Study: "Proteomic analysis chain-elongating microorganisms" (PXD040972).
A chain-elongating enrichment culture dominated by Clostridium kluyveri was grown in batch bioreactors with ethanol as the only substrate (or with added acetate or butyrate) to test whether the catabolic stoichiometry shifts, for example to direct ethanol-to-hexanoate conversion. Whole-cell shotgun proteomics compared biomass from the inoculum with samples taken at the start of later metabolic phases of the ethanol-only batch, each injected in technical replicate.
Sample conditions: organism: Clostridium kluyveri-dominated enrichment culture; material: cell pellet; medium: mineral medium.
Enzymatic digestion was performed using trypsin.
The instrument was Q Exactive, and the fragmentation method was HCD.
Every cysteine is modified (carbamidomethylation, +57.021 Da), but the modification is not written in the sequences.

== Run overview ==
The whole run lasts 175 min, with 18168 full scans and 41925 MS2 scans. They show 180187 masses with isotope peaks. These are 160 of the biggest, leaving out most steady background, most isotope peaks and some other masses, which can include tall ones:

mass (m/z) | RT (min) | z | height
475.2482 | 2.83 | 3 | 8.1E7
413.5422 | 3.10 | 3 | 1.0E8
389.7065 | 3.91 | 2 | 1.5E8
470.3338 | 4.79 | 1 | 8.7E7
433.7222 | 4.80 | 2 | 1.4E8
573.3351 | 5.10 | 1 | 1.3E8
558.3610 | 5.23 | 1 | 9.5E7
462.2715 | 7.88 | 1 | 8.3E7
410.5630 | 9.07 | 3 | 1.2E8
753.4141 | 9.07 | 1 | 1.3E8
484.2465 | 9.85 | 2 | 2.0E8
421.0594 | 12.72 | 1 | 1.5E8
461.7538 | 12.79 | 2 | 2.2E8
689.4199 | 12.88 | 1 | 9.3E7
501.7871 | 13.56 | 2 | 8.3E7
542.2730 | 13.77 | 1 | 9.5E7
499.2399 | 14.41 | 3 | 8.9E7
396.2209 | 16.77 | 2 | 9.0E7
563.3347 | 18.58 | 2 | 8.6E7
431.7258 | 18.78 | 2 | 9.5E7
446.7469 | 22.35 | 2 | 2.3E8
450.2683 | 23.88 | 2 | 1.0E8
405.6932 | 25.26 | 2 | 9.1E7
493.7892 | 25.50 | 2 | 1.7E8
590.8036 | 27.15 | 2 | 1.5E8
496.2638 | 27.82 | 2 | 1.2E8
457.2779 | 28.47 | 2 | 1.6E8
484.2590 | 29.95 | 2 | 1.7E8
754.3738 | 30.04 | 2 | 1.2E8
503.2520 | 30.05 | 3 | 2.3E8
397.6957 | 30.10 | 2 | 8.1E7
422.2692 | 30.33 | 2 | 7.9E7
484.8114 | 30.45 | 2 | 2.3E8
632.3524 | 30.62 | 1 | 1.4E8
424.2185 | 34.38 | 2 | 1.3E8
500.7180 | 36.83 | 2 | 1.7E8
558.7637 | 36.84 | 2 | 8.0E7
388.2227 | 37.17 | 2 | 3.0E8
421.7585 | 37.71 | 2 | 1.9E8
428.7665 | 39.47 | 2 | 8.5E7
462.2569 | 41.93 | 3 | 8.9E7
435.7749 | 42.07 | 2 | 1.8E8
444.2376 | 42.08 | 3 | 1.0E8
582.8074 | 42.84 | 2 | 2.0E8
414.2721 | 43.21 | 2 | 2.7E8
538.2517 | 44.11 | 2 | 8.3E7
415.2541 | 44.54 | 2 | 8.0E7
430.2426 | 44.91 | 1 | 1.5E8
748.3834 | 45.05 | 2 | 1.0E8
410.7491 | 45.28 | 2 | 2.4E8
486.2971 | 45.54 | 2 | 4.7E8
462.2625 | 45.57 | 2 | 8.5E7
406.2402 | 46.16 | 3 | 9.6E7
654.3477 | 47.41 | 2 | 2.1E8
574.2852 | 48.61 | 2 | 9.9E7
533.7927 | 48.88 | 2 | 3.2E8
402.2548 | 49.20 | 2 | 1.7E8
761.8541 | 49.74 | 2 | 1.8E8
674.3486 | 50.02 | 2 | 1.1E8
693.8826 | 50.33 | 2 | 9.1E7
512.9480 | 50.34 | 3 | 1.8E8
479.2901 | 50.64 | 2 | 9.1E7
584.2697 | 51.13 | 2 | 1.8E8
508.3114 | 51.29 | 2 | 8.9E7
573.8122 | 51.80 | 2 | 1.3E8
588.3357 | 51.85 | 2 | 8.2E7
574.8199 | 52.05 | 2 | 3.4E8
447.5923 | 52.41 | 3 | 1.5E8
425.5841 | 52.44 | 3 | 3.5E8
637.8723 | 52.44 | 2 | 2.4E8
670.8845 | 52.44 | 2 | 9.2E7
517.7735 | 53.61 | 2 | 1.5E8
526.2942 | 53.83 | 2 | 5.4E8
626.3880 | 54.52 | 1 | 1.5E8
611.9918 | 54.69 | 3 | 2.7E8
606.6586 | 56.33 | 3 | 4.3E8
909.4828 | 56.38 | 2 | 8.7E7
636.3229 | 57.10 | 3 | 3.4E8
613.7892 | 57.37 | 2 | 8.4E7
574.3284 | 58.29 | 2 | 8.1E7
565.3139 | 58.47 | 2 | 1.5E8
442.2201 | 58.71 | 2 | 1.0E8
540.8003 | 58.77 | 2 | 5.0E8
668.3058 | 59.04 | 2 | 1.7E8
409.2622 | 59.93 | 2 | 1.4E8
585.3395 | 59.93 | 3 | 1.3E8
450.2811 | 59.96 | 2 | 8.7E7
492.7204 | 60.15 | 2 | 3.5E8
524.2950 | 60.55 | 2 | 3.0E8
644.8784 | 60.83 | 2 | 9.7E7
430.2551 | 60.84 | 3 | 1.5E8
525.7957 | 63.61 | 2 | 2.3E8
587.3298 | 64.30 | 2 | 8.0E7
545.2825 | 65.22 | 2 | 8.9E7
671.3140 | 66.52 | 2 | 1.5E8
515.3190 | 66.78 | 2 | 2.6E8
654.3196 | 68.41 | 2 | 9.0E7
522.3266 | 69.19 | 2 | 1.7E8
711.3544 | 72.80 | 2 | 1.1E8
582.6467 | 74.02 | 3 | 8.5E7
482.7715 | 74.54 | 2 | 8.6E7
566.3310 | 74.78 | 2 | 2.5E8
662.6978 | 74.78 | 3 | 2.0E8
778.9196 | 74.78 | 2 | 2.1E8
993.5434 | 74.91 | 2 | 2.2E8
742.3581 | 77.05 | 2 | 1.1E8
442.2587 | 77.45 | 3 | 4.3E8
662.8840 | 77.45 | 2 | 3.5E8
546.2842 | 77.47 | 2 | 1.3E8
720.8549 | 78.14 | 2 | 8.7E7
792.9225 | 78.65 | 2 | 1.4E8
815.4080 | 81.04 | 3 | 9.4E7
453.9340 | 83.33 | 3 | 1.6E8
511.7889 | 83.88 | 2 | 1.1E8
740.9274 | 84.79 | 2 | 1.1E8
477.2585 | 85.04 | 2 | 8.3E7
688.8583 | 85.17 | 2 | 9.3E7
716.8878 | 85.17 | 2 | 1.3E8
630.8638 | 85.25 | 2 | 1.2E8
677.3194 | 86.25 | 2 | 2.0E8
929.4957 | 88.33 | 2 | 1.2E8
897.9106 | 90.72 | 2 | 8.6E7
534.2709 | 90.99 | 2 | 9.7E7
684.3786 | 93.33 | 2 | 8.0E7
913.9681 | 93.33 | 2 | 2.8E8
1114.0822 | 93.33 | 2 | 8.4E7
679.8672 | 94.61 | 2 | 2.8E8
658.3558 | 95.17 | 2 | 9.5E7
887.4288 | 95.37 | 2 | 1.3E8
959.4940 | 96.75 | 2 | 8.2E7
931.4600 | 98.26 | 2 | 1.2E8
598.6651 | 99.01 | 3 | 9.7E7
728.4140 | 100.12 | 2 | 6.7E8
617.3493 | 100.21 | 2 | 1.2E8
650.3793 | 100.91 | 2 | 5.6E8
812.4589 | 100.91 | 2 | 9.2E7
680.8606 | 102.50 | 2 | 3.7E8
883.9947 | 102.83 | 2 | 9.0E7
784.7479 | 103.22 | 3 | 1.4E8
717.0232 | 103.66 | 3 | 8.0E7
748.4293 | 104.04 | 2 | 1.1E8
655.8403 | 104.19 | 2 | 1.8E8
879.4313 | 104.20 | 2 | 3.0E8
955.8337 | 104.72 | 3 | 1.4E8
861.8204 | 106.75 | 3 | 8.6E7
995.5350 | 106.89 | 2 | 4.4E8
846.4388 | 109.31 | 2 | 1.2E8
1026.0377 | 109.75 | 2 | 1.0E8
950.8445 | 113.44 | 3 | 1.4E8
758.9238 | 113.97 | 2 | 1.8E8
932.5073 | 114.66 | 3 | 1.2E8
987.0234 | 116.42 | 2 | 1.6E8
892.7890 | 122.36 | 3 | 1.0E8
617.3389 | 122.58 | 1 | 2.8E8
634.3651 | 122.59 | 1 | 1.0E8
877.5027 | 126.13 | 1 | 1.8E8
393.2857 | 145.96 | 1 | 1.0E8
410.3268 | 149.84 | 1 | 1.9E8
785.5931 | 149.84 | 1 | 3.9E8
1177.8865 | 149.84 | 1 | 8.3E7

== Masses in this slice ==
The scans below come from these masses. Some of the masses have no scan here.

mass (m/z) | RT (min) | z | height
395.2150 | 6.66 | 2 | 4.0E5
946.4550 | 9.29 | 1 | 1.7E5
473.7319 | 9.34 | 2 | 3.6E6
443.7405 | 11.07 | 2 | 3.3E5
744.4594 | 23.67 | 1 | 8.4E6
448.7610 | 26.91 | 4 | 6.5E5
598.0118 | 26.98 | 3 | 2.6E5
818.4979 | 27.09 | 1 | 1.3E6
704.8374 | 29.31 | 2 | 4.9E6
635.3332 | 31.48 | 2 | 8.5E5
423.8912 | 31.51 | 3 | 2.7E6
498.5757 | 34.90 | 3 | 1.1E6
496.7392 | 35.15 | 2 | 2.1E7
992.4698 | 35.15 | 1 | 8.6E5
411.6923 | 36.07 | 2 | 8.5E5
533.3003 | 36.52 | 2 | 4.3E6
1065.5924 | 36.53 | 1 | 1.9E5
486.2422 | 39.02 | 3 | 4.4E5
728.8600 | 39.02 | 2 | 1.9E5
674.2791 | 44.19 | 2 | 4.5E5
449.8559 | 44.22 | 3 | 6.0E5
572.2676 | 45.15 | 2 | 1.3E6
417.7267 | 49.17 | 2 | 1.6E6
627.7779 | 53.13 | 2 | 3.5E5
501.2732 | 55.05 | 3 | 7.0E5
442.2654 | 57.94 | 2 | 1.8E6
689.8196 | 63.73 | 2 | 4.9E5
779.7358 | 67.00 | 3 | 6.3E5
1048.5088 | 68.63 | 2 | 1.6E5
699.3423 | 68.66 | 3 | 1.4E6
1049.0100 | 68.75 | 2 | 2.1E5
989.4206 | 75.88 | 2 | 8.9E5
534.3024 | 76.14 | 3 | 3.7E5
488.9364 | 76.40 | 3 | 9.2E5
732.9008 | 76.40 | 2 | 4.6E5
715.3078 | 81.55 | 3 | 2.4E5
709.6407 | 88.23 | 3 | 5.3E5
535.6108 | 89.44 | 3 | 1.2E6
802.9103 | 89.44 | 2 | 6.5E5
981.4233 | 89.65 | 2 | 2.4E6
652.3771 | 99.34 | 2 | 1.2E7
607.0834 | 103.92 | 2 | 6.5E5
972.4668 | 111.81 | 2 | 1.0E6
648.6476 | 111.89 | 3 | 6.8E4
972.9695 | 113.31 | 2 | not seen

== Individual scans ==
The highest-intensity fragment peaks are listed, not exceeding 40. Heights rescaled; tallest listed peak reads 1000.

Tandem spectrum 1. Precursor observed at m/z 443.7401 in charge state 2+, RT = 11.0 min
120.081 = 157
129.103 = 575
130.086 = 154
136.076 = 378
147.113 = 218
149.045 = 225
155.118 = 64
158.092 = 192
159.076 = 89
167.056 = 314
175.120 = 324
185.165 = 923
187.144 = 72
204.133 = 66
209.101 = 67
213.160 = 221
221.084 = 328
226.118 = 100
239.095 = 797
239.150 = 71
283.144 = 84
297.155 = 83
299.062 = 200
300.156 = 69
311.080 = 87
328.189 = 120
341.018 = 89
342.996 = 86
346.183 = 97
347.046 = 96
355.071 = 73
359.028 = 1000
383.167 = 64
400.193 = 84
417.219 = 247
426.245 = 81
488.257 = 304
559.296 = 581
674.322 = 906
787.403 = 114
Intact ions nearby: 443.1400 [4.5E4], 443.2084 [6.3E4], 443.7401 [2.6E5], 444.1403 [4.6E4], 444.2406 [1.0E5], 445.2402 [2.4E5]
Fragment matches: 175.120 (y(1)), 346.183 (y(3)), 417.219 (y(4)), 488.257 (y(5)), 559.296 (y(6)), 674.322 (y(7)), 787.403 (y(8)), 213.160 (b(2)), 328.189 (b(3)), 158.092 (y(1)-NH3), 400.193 (y(4)-NH3), 185.165 (a(2)), 300.156 (int(LDA))
First choice: VLDAAAGNR, almost certain

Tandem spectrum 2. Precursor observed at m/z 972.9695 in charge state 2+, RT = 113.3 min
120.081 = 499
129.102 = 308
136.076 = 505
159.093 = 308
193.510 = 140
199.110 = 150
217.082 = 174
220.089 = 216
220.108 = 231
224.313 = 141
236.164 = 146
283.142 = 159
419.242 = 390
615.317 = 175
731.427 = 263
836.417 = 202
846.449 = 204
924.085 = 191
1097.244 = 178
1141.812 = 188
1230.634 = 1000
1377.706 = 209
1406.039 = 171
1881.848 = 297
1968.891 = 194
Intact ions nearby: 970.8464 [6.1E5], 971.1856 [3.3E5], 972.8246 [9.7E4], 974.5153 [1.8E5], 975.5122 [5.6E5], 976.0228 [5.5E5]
Fragment matches: 419.242 (y(3)), 731.427 (y(6)), 846.449 (y(7)), 1230.634 (y(10)), 1377.706 (y(11)), 199.110 (int(PT)), 120.081 (imm(F)), 136.076 (imm(Y)), 159.093 (imm(W))
First choice: YSTNTFPTWDLAQPFR with an M+1 precursor, highly likely

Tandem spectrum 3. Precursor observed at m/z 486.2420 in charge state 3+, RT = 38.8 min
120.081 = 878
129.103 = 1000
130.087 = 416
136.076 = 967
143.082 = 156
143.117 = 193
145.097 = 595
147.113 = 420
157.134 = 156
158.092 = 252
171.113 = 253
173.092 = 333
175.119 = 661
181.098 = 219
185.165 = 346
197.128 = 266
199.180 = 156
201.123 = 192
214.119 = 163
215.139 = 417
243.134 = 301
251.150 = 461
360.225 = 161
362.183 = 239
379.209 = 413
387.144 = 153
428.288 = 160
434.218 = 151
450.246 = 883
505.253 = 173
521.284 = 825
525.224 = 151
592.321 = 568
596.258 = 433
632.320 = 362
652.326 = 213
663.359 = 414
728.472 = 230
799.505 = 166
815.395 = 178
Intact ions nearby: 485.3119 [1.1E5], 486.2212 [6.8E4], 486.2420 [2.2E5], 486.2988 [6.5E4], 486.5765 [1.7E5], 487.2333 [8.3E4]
Fragment matches: 175.119 (y(1)), 379.209 (y(3)), 450.246 (y(4)), 521.284 (y(5)), 592.321 (y(6)), 663.359 (y(7)), 251.150 (b(2)), 525.224 (b(4)), 596.258 (b(5)), 158.092 (y(1)-NH3), 362.183 (y(3)-NH3), 143.082 (int(AA)), 145.097 (int(TA-CO)), 173.092 (int(TA)), 214.119 (int(AAA)), 120.081 (imm(F))
First choice: IHNCAPTAAAAFGR, almost certain

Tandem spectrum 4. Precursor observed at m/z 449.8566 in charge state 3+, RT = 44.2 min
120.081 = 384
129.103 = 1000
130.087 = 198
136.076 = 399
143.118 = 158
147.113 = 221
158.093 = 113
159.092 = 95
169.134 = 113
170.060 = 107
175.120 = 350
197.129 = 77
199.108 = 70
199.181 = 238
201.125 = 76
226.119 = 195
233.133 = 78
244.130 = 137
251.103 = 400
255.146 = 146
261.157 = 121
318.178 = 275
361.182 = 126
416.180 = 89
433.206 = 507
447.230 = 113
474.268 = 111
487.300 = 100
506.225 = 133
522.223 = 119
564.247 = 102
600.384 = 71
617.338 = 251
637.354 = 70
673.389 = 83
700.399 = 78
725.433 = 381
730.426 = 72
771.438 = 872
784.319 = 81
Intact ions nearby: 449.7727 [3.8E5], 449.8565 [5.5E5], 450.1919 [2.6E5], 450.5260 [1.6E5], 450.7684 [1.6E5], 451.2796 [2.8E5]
Fragment matches: 147.113 (y(1)), 261.157 (y(2)), 318.178 (y(3)), 433.206 (y(4)), 564.247 (y(5)), 522.223 (b(4)), 784.319 (b(6)), 129.103 (y(1)-H2O), 130.087 (y(1)-NH3), 244.130 (y(2)-NH3), 416.180 (y(4)-NH3), 251.103 (a(2)), 506.225 (int(KDFD)), 120.081 (imm(F)), 136.076 (imm(Y))
First choice: DYKDFDMN[Deamidated]GNK, almost certain

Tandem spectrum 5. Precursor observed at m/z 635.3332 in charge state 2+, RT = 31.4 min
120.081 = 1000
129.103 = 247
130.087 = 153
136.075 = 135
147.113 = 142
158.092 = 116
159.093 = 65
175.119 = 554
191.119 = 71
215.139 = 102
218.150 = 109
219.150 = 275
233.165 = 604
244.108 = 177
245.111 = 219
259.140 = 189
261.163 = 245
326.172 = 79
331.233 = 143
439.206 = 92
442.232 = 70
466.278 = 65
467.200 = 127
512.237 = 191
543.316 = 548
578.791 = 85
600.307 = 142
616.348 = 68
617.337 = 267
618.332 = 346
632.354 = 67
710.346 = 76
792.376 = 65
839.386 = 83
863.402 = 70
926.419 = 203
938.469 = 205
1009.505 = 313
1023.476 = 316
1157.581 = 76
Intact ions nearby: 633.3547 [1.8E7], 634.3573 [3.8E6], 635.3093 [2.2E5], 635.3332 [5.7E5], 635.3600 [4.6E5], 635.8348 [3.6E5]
Fragment matches: 147.113 (y(1)), 218.150 (y(2)), 331.233 (y(3)), 543.316 (y(5)), 938.469 (y(9)), 1009.505 (y(10)), 578.791 (y(11)^2), 261.163 (b(2)), 129.103 (y(1)-H2O), 130.087 (y(1)-NH3), 233.165 (a(2)), 326.172 (int(PDL)), 120.081 (imm(F))
First choice: IFAGNSHPDLAK, almost certain

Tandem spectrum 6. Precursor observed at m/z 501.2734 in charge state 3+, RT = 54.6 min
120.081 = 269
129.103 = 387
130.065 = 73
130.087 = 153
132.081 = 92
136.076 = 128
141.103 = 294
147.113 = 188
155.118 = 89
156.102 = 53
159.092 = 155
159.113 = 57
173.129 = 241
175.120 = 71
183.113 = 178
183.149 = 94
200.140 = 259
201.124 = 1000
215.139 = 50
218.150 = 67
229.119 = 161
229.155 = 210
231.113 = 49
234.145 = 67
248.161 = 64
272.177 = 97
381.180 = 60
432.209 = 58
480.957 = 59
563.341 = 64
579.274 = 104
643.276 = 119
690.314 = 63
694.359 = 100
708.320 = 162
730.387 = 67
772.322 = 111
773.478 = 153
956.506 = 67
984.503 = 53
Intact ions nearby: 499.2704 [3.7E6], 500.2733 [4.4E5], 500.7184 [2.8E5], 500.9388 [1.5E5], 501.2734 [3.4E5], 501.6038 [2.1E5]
Fragment matches: 147.113 (y(1)), 218.150 (y(2)), 159.113 (y(3)^2), 694.359 (y(13)^2), 129.103 (y(1)-H2O), 130.087 (y(1)-NH3), 200.140 (y(2)-H2O), 201.124 (y(2)-NH3), 272.177 (a(2)), 159.092 (imm(W))
First choice: IWGSTMPRPSAVAK with an M+1 precursor, more likely than not

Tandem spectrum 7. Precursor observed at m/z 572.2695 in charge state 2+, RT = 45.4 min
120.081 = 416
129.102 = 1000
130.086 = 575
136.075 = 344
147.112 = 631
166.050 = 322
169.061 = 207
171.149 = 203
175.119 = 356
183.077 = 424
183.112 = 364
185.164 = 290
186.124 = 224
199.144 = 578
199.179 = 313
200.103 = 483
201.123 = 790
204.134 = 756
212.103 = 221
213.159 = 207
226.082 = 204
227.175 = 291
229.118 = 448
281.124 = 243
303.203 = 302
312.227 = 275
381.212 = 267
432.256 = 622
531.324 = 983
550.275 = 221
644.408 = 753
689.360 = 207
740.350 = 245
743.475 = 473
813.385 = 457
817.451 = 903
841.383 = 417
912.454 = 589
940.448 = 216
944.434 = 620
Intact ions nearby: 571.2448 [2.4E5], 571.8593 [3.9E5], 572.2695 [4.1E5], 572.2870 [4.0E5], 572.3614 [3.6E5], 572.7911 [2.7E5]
Fragment matches: 147.112 (y(1)), 381.212 (y(3)), 740.350 (y(6)), 944.434 (y(8)), 200.103 (b(2)), 129.102 (y(1)-H2O), 130.086 (y(1)-NH3), 183.077 (b(2)-NH3), 120.081 (imm(F))
First choice: AQGFTEESFK, highly likely

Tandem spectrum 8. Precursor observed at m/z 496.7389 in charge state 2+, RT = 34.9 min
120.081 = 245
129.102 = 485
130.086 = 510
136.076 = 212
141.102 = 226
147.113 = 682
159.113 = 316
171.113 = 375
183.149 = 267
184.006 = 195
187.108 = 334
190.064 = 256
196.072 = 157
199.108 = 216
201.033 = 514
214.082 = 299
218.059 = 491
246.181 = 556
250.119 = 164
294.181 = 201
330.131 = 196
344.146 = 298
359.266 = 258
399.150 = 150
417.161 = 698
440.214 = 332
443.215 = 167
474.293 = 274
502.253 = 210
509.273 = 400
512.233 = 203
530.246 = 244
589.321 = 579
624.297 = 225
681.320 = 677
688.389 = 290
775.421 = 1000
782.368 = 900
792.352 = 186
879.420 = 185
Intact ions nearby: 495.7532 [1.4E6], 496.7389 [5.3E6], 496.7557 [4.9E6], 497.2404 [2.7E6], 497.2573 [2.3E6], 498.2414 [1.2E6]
Fragment matches: 147.113 (y(1)), 246.181 (y(2)), 359.266 (y(3)), 474.293 (y(4)), 589.321 (y(5)), 688.389 (y(6)), 775.421 (y(7)), 218.059 (b(2)), 129.102 (y(1)-H2O), 130.086 (y(1)-NH3), 190.064 (a(2)), 330.131 (int(VDD)), 344.146 (int(DDI)), 417.161 (int(SVDD)), 443.215 (int(VDDI))
First choice: GCSVDDIVK, almost certain

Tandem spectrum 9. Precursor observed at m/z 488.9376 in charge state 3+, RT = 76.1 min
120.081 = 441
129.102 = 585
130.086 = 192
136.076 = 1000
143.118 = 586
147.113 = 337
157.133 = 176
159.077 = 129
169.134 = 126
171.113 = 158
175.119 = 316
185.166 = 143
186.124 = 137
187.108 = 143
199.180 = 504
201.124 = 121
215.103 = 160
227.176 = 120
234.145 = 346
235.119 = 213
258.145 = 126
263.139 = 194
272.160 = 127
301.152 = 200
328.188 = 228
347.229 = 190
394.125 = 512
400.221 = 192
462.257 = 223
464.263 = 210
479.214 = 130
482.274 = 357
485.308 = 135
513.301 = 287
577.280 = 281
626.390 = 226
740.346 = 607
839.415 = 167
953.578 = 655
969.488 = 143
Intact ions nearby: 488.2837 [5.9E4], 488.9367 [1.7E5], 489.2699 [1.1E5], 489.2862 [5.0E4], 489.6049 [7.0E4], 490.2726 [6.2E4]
Fragment matches: 147.113 (y(1)), 234.145 (y(2)), 347.229 (y(3)), 462.257 (y(4)), 577.280 (y(5)), 740.346 (y(6)), 839.415 (y(7)), 186.124 (b(2)), 301.152 (b(3)), 400.221 (b(4)), 513.301 (b(5)), 626.390 (b(6)), 129.102 (y(1)-H2O), 130.086 (y(1)-NH3), 485.308 (a(5)), 328.188 (int(DVL)), 394.125 (int(YDD)), 136.076 (imm(Y))
First choice: GKDVLIVYDDLSK, almost certain

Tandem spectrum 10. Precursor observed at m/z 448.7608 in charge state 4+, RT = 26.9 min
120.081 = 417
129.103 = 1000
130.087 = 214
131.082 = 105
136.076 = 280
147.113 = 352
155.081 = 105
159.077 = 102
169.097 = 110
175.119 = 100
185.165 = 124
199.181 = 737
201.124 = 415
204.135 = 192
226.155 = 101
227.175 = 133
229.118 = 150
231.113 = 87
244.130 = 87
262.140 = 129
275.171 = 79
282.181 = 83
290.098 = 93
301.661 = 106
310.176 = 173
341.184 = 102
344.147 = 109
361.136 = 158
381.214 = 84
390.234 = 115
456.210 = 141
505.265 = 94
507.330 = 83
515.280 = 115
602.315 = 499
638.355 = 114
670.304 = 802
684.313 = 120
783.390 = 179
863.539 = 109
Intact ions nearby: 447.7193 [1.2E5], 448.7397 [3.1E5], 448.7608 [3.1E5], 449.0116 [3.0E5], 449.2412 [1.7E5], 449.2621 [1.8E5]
Fragment matches: 147.113 (y(1)), 262.140 (y(2)), 390.234 (y(3)), 505.265 (y(4)), 602.315 (y(5)), 301.661 (y(5)^2), 229.118 (b(2)), 344.147 (b(3)), 129.103 (y(1)-H2O), 130.087 (y(1)-NH3), 244.130 (y(2)-H2O), 201.124 (a(2)), 282.181 (int(PAL)), 341.184 (int(PDK)), 456.210 (int(PDKD)), 507.330 (int(PKPAL))
First choice: VEDIKPKPALVPDKDK, highly likely

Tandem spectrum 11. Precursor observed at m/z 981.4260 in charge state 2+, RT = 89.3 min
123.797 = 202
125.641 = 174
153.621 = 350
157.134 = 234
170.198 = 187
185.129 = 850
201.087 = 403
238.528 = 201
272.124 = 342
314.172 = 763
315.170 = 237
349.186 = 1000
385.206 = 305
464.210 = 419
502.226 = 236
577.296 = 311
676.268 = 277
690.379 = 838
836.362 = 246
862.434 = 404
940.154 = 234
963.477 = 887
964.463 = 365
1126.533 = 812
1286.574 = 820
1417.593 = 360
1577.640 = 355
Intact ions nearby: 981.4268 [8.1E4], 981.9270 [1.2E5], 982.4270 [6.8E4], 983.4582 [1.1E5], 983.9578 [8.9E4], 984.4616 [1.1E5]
Fragment matches: 349.186 (y(3)), 464.210 (y(4)), 577.296 (y(5)), 690.379 (y(6)), 862.434 (y(8)), 963.477 (y(9)), 1126.533 (y(10)), 1286.574 (y(11)), 1417.593 (y(12)), 1577.640 (y(13)), 185.129 (b(2)), 314.172 (b(3)), 385.206 (b(4)), 676.268 (b(6)), 157.134 (a(2)), 201.087 (int(AE)), 272.124 (int(AEA))
First choice: IAEACMCYTGDILDSSR, almost certain

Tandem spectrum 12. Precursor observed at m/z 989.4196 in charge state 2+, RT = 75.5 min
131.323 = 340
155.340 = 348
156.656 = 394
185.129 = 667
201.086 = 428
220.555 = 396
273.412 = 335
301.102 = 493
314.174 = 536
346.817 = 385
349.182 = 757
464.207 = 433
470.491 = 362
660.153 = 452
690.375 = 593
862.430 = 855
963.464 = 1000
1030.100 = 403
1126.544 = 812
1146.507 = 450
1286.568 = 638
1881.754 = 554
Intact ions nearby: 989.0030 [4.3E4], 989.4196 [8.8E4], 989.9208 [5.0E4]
Relative to scan 11, the neutral mass is about 15.99 Da heavier. Shared peaks include scan 11's b(3), y(3), y(4), y(6), y(8), y(9), y(10) and y(11).
Fragment matches: 349.182 (y(3)), 464.207 (y(4)), 690.375 (y(6)), 862.430 (y(8)), 963.464 (y(9)), 1126.544 (y(10)), 1286.568 (y(11)), 185.129 (b(2)), 314.174 (b(3)), 201.086 (int(AE))
First choice: IAEACM[Oxidation]CYTGDILDSSR, almost certain

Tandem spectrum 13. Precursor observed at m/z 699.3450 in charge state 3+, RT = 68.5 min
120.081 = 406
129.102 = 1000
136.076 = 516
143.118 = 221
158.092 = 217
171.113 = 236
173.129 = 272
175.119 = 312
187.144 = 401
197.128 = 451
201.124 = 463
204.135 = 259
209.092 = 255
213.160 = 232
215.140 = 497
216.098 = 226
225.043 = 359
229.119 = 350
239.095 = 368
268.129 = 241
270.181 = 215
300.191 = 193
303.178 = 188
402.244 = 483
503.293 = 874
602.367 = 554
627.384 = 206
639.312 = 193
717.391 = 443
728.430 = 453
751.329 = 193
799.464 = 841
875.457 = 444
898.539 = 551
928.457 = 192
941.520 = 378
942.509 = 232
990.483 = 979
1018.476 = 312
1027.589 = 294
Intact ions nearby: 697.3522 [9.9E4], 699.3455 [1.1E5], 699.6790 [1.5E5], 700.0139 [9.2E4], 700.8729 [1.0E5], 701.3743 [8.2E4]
Fragment matches: 175.119 (y(1)), 303.178 (y(3)), 402.244 (y(4)), 503.293 (y(5)), 602.367 (y(6)), 717.391 (y(7)), 875.457 (y(9)), 990.483 (y(10)), 158.092 (y(1)-NH3), 215.140 (a(2)), 300.191 (int(VTV)), 136.076 (imm(Y))
First choice: EIKDNYETLDGTDVTVAGR, highly likely

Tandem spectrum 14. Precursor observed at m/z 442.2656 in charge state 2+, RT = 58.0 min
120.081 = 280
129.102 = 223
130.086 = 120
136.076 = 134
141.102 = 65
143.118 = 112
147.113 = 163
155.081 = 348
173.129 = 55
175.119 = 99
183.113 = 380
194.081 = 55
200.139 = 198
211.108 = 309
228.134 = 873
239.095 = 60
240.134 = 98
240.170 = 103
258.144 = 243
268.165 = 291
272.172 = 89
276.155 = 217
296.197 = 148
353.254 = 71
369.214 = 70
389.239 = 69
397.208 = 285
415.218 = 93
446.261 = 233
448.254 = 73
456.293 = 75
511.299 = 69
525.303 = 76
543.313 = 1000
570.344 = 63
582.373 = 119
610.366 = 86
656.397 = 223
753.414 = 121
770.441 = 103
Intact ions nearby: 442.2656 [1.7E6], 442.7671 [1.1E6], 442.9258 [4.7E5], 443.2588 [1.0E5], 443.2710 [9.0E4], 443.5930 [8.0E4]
Fragment matches: 147.113 (y(1)), 276.155 (y(2)), 389.239 (y(3)), 446.261 (y(4)), 543.313 (y(5)), 656.397 (y(6)), 770.441 (y(7)), 228.134 (b(2)), 129.102 (y(1)-H2O), 130.086 (y(1)-NH3), 258.144 (y(2)-H2O), 525.303 (y(5)-H2O), 753.414 (y(7)-NH3), 211.108 (b(2)-NH3), 200.139 (a(2)), 155.081 (int(PG)), 268.165 (int(LPG)), 397.208 (int(PGIE))
First choice: LNLPGIEK, almost certain

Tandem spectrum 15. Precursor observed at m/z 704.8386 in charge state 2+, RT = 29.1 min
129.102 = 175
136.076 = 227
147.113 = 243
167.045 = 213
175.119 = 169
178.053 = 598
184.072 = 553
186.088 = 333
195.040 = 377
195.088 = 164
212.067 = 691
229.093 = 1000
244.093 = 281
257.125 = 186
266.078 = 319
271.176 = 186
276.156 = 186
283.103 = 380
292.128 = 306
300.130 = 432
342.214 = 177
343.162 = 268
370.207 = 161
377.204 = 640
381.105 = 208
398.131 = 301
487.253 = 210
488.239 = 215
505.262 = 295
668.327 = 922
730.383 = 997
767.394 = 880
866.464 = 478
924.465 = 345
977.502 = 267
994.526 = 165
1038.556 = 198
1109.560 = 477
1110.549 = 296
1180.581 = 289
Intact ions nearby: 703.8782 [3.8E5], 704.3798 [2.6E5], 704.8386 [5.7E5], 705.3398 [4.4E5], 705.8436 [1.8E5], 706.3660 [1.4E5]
Fragment matches: 147.113 (y(1)), 276.156 (y(2)), 377.204 (y(3)), 505.262 (y(4)), 668.327 (y(5)), 767.394 (y(6)), 866.464 (y(7)), 994.526 (y(8)), 1180.581 (y(10)), 229.093 (b(2)), 300.130 (b(3)), 129.102 (y(1)-H2O), 487.253 (y(4)-H2O), 488.239 (y(4)-NH3), 977.502 (y(8)-NH3), 212.067 (b(2)-NH3), 283.103 (b(3)-NH3), 398.131 (b(4)-NH3), 186.088 (int(NA)), 244.093 (int(DQ)), 292.128 (int(YQ)), 343.162 (int(DQV)), 136.076 (imm(Y))
First choice: NNADQVVYQTEK, almost certain

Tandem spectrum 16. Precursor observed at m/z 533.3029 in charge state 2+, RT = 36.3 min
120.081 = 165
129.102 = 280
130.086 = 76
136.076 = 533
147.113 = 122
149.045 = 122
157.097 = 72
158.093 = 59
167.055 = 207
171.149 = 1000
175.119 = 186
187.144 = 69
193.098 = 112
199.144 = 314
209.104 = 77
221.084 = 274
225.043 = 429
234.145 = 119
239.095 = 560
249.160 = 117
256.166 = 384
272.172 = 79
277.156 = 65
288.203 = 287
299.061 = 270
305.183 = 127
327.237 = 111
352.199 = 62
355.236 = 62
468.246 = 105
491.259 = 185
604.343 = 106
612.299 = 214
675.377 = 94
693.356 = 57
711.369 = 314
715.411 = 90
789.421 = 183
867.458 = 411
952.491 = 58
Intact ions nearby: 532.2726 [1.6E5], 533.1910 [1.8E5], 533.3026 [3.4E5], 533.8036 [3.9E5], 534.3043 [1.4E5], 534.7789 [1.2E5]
Fragment matches: 147.113 (y(1)), 234.145 (y(2)), 305.183 (y(3)), 468.246 (y(4)), 612.299 (y(6)), 711.369 (y(7)), 867.458 (y(9)), 199.144 (b(2)), 256.166 (b(3)), 355.236 (b(4)), 129.102 (y(1)-H2O), 130.086 (y(1)-NH3), 693.356 (y(7)-H2O), 171.149 (a(2)), 327.237 (a(4)), 157.097 (int(VG)), 136.076 (imm(Y))
First choice: VVGVVGSYASK, almost certain

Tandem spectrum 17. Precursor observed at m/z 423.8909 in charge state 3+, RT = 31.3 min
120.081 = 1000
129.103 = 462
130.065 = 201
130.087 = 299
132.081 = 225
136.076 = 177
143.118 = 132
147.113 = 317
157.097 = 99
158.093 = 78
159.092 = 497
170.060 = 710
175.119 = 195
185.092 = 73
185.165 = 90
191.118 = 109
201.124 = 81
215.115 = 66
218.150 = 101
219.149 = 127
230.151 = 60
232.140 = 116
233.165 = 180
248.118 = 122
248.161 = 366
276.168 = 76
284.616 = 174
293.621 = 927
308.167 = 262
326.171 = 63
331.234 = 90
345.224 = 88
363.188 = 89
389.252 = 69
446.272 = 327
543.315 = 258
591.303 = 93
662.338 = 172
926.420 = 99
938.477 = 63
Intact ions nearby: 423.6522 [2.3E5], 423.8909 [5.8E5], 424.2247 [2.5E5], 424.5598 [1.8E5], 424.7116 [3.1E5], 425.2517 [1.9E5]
Same neutral mass as scan 5, in a different charge state and at about the same time. The peaks in common include scan 5's y(1), y(2), y(3), y(5) and y(9).
Fragment matches: 147.113 (y(1)), 218.150 (y(2)), 331.234 (y(3)), 543.315 (y(5)), 938.477 (y(9)), 129.103 (y(1)-H2O), 130.087 (y(1)-NH3), 201.124 (y(2)-NH3), 233.165 (a(2)), 326.171 (int(PDL)), 120.081 (imm(F))
First choice: IFAGNSHPDLAK, highly likely

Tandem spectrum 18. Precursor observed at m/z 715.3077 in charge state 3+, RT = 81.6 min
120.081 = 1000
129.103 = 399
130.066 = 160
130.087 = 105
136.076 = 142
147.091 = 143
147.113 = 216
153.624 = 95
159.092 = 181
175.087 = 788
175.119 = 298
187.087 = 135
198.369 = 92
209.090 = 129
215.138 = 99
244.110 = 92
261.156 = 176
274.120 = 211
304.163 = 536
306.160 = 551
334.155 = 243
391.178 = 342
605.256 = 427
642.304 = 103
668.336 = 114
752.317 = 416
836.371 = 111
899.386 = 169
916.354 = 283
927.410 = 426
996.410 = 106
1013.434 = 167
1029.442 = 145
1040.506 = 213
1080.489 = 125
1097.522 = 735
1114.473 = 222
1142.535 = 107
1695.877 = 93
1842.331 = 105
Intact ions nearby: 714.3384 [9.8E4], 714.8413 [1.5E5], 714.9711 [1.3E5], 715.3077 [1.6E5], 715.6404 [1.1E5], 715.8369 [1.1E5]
Fragment matches: 175.119 (y(1)), 304.163 (y(2)), 605.256 (y(5)), 752.317 (y(6)), 899.386 (y(7)), 1013.434 (y(8)), 1114.473 (y(9)), 916.354 (b(9)), 1029.442 (b(10)), 996.410 (y(8)-NH3), 120.081 (imm(F))
First choice: AM[Oxidation]GHGTDTEITNFFGEDER with an M+1 precursor, highly likely

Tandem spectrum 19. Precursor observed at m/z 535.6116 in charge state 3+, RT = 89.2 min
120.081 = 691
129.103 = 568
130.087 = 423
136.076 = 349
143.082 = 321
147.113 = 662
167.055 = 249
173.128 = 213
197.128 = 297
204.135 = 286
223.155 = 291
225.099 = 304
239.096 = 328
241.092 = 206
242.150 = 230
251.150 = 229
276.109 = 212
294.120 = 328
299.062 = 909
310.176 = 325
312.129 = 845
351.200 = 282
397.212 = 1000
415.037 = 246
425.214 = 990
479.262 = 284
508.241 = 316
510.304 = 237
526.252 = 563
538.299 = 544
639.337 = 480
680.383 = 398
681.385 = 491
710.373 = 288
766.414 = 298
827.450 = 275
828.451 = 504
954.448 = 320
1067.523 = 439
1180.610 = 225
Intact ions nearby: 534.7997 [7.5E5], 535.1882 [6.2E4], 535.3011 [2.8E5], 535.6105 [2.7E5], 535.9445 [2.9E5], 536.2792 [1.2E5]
Fragment matches: 147.113 (y(1)), 310.176 (y(2)), 397.212 (y(3)), 526.252 (y(4)), 639.337 (y(5)), 710.373 (y(6)), 954.448 (y(8)), 1067.523 (y(9)), 1180.610 (y(10)), 425.214 (b(4)), 538.299 (b(5)), 766.414 (b(7)), 129.103 (y(1)-H2O), 130.087 (y(1)-NH3), 508.241 (y(4)-H2O), 173.128 (a(2)), 510.304 (a(5)), 223.155 (int(HI-CO)), 225.099 (int(SH)), 251.150 (int(HI)), 294.120 (int(SSH-H2O)), 312.129 (int(SSH)), 479.262 (int(HIID)), 136.076 (imm(Y))
First choice: ISSHIIDEALESYK, almost certain

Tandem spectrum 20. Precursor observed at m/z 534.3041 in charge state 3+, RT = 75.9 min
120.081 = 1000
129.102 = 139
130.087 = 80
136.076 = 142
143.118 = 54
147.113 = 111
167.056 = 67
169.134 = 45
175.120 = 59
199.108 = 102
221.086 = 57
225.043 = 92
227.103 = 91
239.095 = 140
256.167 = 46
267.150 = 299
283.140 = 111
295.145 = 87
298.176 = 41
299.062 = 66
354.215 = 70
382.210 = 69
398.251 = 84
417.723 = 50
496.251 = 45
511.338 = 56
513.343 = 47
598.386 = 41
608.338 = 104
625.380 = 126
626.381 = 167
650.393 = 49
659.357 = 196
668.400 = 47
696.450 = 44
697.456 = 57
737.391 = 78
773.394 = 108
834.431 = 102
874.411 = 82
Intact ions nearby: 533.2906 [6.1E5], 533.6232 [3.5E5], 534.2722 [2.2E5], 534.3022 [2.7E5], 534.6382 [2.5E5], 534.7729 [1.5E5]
Fragment matches: 147.113 (y(1)), 608.338 (y(5)), 737.391 (y(6)), 834.431 (y(7)), 417.723 (y(7)^2), 668.400 (b(6)), 129.102 (y(1)-H2O), 130.087 (y(1)-NH3), 650.393 (b(6)-H2O), 136.076 (imm(Y))
First choice: KLEPLSVPEGYQIK, highly likely

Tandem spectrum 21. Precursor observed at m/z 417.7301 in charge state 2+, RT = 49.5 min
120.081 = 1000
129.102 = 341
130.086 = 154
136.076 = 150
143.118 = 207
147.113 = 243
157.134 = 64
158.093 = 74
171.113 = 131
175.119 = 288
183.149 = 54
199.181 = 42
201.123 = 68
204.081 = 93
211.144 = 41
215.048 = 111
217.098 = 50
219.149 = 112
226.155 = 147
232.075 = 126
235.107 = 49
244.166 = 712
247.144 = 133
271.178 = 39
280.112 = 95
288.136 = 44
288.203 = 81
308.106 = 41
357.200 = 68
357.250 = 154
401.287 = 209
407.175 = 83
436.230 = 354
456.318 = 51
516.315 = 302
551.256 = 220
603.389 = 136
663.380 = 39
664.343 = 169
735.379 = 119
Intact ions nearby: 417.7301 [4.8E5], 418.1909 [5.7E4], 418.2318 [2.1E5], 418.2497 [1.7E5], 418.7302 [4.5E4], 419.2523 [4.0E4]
Fragment matches: 147.113 (y(1)), 244.166 (y(2)), 357.250 (y(3)), 456.318 (y(4)), 603.389 (y(5)), 232.075 (b(2)), 129.102 (y(1)-H2O), 130.086 (y(1)-NH3), 226.155 (y(2)-H2O), 204.081 (a(2)), 183.149 (int(LP-CO)), 211.144 (int(LP)), 219.149 (int(FV-CO)), 247.144 (int(FV)), 280.112 (int(CF-CO)), 308.106 (int(CF)), 407.175 (int(CFV)), 120.081 (imm(F))
First choice: ACFVLPK, highly likely

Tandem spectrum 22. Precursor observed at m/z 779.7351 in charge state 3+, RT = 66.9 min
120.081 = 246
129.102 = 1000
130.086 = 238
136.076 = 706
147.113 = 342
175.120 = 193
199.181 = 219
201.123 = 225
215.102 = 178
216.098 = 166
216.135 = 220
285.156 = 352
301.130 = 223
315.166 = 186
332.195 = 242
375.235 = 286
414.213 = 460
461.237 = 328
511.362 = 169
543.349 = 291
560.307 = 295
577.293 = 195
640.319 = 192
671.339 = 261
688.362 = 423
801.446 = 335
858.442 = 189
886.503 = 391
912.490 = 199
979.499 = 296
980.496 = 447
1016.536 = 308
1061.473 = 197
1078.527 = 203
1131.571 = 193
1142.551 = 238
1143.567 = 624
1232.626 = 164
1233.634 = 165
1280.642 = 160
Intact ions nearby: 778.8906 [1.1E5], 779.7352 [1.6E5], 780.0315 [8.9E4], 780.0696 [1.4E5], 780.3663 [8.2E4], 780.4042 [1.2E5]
Fragment matches: 147.113 (y(1)), 332.195 (y(3)), 461.237 (y(4)), 560.307 (y(5)), 688.362 (y(6)), 801.446 (y(7)), 1016.536 (y(9)), 1131.571 (y(10)), 1232.626 (y(11)), 511.362 (b(5)), 129.102 (y(1)-H2O), 130.086 (y(1)-NH3), 201.123 (y(2)-NH3), 315.166 (y(3)-NH3), 671.339 (y(6)-NH3), 912.490 (y(8)-NH3), 136.076 (imm(Y)), 1233.634 (y(11) 13C)
First choice: KLGIVYNTSETN[Deamidated]SQIQVENAK, highly likely

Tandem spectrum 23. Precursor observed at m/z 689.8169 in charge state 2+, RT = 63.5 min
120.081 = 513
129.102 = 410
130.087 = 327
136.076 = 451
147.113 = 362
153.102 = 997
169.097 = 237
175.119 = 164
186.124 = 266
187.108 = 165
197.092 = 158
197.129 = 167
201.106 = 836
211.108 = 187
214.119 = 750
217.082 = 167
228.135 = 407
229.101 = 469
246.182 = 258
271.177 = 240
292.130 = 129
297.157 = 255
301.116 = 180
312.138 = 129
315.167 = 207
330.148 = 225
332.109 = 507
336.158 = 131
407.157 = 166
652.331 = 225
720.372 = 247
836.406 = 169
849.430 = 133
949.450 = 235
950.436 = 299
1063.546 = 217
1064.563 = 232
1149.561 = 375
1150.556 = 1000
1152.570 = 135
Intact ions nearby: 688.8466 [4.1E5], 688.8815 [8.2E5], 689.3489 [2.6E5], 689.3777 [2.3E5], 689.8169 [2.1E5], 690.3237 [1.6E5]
Fragment matches: 147.113 (y(1)), 246.182 (y(2)), 652.331 (y(5)), 229.101 (b(2)), 330.148 (b(3)), 129.102 (y(1)-H2O), 130.087 (y(1)-NH3), 312.138 (b(3)-H2O), 201.106 (a(2)), 336.158 (int(TYA)), 407.157 (int(YQD)), 136.076 (imm(Y))
First choice: PMTYAYYQDVK, almost certain

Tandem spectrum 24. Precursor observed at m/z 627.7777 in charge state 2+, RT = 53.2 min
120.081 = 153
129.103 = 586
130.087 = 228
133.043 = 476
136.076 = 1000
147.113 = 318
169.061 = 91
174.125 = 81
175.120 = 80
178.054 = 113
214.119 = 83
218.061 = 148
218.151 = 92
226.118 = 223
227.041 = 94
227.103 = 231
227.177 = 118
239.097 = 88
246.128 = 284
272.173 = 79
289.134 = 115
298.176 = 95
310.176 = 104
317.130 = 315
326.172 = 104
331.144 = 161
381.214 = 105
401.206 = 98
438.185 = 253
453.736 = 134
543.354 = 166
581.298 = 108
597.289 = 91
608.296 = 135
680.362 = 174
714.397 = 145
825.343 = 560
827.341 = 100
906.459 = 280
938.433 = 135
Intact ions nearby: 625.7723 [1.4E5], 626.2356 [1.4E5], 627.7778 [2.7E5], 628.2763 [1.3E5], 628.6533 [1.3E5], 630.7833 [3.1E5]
Fragment matches: 147.113 (y(1)), 438.185 (y(3)), 608.296 (y(5)), 825.343 (y(7)), 938.433 (y(8)), 317.130 (b(3)), 130.087 (y(1)-NH3), 129.103 (a(2)), 289.134 (a(3)), 331.144 (int(GCI)), 133.043 (imm(C(cam)))
First choice: VGCIGCGLCMK, almost certain
Another precursor seems to contribute: EGYPEVAEAYK/2 at m/z 628.30, with 310.176 (y(2)), 381.214 (y(3)), 581.298 (y(5)), 680.362 (y(6)), 906.459 (y(8))

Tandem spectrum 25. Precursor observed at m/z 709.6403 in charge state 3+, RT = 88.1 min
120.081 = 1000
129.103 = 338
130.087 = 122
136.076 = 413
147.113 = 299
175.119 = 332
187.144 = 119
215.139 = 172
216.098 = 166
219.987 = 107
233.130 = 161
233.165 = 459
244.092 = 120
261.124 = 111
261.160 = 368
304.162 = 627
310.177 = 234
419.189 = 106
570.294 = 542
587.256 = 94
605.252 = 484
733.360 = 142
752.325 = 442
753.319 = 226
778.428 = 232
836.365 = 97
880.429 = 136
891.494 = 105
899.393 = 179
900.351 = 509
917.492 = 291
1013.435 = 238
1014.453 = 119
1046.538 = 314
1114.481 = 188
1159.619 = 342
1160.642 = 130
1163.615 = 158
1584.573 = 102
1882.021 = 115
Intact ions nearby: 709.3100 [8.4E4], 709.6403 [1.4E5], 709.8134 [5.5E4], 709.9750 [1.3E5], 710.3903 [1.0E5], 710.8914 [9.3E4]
Fragment matches: 175.119 (y(1)), 304.162 (y(2)), 419.189 (y(3)), 605.252 (y(5)), 752.325 (y(6)), 899.393 (y(7)), 900.351 (b(9)), 1013.435 (b(10)), 1114.481 (b(11)), 753.319 (b(14)-NH3^2), 187.144 (int(IT-CO)), 215.139 (int(IT)), 216.098 (int(TN)), 120.081 (imm(F))
First choice: AMGHGTDTEITNFFGEDER, almost certain

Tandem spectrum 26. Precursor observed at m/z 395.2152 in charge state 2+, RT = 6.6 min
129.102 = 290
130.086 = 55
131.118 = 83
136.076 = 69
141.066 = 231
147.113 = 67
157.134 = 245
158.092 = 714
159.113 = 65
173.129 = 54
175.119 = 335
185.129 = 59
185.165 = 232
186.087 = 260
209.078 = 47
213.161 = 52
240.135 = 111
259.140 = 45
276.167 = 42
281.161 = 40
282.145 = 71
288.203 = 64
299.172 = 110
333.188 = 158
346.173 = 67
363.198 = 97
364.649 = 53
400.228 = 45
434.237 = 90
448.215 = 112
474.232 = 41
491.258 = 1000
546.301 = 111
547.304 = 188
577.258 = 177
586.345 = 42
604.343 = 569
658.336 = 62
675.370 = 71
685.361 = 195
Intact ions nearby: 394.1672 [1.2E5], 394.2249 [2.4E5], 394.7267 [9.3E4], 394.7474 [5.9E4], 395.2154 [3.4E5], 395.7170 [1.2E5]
Fragment matches: 175.119 (y(1)), 276.167 (y(2)), 363.198 (y(3)), 434.237 (y(4)), 491.258 (y(5)), 604.343 (y(6)), 186.087 (b(2)), 299.172 (b(3)), 259.140 (y(2)-NH3), 346.173 (y(3)-NH3), 474.232 (y(5)-NH3), 281.161 (b(3)-H2O), 282.145 (b(3)-NH3), 158.092 (a(2)), 157.134 (int(AL-CO)), 185.129 (int(AL))
First choice: NALGASTR, almost certain

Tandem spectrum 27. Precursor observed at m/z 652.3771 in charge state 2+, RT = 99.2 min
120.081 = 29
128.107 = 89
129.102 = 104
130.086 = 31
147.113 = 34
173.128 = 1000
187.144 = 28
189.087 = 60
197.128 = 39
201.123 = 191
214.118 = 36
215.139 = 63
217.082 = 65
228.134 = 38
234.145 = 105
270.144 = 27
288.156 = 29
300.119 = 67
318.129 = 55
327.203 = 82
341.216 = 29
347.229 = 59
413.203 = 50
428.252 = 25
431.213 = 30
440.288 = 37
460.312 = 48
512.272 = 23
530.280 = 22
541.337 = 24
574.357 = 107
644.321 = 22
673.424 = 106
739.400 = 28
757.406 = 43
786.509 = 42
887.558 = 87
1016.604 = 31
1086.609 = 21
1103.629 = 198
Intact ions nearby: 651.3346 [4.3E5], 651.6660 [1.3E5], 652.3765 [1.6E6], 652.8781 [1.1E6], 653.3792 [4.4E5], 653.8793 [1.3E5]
Fragment matches: 147.113 (y(1)), 234.145 (y(2)), 347.229 (y(3)), 460.312 (y(4)), 574.357 (y(5)), 673.424 (y(6)), 786.509 (y(7)), 887.558 (y(8)), 1016.604 (y(9)), 1103.629 (y(10)), 201.123 (b(2)), 288.156 (b(3)), 129.102 (y(1)-H2O), 130.086 (y(1)-NH3), 1086.609 (y(10)-NH3), 270.144 (b(3)-H2O), 173.128 (a(2)), 187.144 (int(TL-CO)), 189.087 (int(SE-CO)), 197.128 (int(TL-H2O)), 214.118 (int(VN)), 215.139 (int(TL)), 217.082 (int(SE)), 228.134 (int(NL)), 300.119 (int(SET-H2O)), 318.129 (int(SET)), 327.203 (int(LVN)), 341.216 (int(NLI)), 428.252 (int(TLVN)), 431.213 (int(SETL)), 440.288 (int(LVNL))
First choice: TVSETLVNLISK, almost certain

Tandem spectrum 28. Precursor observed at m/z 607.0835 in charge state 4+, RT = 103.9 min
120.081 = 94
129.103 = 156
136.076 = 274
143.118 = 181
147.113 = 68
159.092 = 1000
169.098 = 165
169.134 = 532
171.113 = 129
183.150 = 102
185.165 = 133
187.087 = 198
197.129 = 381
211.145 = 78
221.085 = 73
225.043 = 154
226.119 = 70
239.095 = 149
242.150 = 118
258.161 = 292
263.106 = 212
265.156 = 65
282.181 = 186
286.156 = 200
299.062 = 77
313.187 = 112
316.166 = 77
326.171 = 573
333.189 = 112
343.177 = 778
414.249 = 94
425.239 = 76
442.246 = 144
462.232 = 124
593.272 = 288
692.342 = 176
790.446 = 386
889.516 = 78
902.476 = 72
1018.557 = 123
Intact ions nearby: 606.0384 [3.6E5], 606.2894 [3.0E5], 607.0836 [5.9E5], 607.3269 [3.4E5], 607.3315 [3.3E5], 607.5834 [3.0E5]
Fragment matches: none
First choice: unassigned

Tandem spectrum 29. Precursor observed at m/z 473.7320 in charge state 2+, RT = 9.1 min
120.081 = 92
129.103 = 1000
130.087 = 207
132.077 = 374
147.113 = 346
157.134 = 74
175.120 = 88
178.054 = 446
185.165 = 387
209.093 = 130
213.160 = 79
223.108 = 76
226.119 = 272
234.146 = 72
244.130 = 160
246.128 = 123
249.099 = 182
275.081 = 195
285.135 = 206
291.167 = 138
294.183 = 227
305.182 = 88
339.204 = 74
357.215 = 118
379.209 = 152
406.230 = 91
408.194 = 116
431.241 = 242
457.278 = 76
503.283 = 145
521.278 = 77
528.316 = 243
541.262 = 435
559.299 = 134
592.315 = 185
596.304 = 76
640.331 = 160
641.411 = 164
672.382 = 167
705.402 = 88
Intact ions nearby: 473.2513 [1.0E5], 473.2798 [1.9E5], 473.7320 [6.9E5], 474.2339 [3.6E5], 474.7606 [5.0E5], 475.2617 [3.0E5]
Fragment matches: 147.113 (y(1)), 294.183 (y(2)), 431.241 (y(3)), 559.299 (y(4)), 672.382 (y(5)), 275.081 (b(2)), 129.103 (y(1)-H2O), 130.087 (y(1)-NH3), 408.194 (y(6)-NH3^2), 379.209 (int(IQH)), 120.081 (imm(F))
First choice: NCIQHFK, almost certain

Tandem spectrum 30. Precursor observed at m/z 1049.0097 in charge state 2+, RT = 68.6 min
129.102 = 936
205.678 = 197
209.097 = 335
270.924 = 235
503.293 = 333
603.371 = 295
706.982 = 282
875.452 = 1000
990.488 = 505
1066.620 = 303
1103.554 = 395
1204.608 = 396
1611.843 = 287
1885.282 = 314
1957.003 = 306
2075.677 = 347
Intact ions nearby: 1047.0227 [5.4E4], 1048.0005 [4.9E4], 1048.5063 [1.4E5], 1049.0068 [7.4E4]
Fragment matches: 503.293 (y(5)), 875.452 (y(9)), 990.488 (y(10)), 1103.554 (y(11)), 1204.608 (y(12))
First choice: EIKDNYETLDGTDVTVAGR with an M+1 precursor, highly likely

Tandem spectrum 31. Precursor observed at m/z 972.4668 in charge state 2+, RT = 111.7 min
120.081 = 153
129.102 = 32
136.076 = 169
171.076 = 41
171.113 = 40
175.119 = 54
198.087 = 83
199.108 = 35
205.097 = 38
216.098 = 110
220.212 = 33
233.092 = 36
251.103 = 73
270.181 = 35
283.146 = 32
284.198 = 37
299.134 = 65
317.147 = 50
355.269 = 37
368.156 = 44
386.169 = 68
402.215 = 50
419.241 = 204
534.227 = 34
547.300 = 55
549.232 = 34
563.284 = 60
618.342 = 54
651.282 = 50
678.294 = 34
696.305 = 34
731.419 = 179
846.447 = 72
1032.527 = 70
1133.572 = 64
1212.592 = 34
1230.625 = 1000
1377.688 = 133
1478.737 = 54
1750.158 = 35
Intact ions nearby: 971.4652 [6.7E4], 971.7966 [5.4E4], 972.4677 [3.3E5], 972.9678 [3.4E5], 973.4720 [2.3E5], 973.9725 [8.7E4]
Fragment matches: 175.119 (y(1)), 419.241 (y(3)), 547.300 (y(4)), 618.342 (y(5)), 731.419 (y(6)), 846.447 (y(7)), 1032.527 (y(8)), 1133.572 (y(9)), 1230.625 (y(10)), 1377.688 (y(11)), 1478.737 (y(12)), 251.103 (b(2)), 402.215 (y(3)-NH3), 233.092 (b(2)-H2O), 549.232 (b(5)-H2O), 696.305 (b(6)-H2O), 171.113 (int(PT-CO)), 198.087 (int(TN-H2O)), 199.108 (int(PT)), 216.098 (int(TN)), 299.134 (int(TNT-H2O)), 317.147 (int(TNT)), 120.081 (imm(F)), 136.076 (imm(Y))
First choice: YSTNTFPTWDLAQPFR, almost certain

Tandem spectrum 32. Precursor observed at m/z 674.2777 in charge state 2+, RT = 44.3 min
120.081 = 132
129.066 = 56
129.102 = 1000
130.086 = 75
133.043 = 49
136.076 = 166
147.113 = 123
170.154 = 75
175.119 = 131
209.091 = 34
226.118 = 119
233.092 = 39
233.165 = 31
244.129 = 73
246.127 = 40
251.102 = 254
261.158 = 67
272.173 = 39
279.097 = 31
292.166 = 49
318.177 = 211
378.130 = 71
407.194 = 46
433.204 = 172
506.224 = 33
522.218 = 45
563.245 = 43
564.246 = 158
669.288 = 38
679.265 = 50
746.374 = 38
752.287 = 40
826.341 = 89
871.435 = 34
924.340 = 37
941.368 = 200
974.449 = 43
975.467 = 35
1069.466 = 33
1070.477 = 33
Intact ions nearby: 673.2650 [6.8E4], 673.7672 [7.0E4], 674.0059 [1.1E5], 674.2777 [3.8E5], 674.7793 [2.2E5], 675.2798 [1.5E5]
Same neutral mass as scan 4, in a different charge state and at about the same time. Shared peaks include scan 4's b(4), y(1), y(2), y(3), y(4) and y(5).
Fragment matches: 147.113 (y(1)), 261.158 (y(2)), 318.177 (y(3)), 433.204 (y(4)), 564.246 (y(5)), 679.265 (y(6)), 826.341 (y(7)), 941.368 (y(8)), 1069.466 (y(9)), 279.097 (b(2)), 407.194 (b(3)), 522.218 (b(4)), 669.288 (b(5)), 129.102 (y(1)-H2O), 130.086 (y(1)-NH3), 244.129 (y(2)-NH3), 924.340 (y(8)-NH3), 251.102 (a(2)), 292.166 (int(YK)), 378.130 (int(DFD)), 506.224 (int(KDFD)), 120.081 (imm(F)), 136.076 (imm(Y)), 1070.477 (y(9) 13C)
First choice: DYKDFDMN[Deamidated]GNK, almost certain

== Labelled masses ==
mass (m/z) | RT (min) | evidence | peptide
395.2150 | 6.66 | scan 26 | NALGASTR
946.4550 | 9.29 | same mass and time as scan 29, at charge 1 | NCIQHFK
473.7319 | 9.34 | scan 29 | NCIQHFK
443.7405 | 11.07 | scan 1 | VLDAAAGNR
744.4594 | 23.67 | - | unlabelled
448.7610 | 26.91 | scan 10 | VEDIKPKPALVPDKDK
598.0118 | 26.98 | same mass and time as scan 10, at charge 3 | VEDIKPKPALVPDKDK
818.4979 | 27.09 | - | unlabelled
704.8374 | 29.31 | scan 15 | NNADQVVYQTEK
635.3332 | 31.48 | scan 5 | IFAGNSHPDLAK
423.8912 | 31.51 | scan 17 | IFAGNSHPDLAK
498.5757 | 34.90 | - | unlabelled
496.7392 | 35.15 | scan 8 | GCSVDDIVK
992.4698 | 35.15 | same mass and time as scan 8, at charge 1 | GCSVDDIVK
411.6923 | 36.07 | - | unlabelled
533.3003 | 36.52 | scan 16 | VVGVVGSYASK
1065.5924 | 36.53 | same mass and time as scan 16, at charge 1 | VVGVVGSYASK
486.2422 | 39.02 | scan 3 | IHNCAPTAAAAFGR
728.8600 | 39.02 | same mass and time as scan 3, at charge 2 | IHNCAPTAAAAFGR
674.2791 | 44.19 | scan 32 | DYKDFDMN[Deamidated]GNK
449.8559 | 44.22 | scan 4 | DYKDFDMN[Deamidated]GNK
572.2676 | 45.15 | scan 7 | AQGFTEESFK
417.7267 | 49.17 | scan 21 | ACFVLPK
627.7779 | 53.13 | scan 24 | VGCIGCGLCMK
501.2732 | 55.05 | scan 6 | IWGSTMPRPSAVAK with an M+1 precursor (uncertain)
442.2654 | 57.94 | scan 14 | LNLPGIEK
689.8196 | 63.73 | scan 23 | PMTYAYYQDVK
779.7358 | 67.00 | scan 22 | KLGIVYNTSETN[Deamidated]SQIQVENAK
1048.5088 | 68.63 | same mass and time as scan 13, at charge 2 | EIKDNYETLDGTDVTVAGR
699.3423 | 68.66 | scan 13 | EIKDNYETLDGTDVTVAGR
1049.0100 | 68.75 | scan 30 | EIKDNYETLDGTDVTVAGR with an M+1 precursor
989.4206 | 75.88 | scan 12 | IAEACM[Oxidation]CYTGDILDSSR
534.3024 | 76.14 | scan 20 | KLEPLSVPEGYQIK
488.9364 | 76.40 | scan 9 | GKDVLIVYDDLSK
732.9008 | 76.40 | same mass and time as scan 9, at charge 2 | GKDVLIVYDDLSK
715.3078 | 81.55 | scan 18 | AM[Oxidation]GHGTDTEITNFFGEDER with an M+1 precursor
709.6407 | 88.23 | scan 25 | AMGHGTDTEITNFFGEDER
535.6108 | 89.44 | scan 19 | ISSHIIDEALESYK
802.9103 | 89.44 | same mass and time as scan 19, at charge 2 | ISSHIIDEALESYK
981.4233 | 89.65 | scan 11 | IAEACMCYTGDILDSSR
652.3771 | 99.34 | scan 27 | TVSETLVNLISK
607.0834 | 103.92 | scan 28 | unlabelled
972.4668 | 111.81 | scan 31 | YSTNTFPTWDLAQPFR
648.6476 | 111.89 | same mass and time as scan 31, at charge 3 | YSTNTFPTWDLAQPFR
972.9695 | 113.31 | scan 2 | YSTNTFPTWDLAQPFR with an M+1 precursor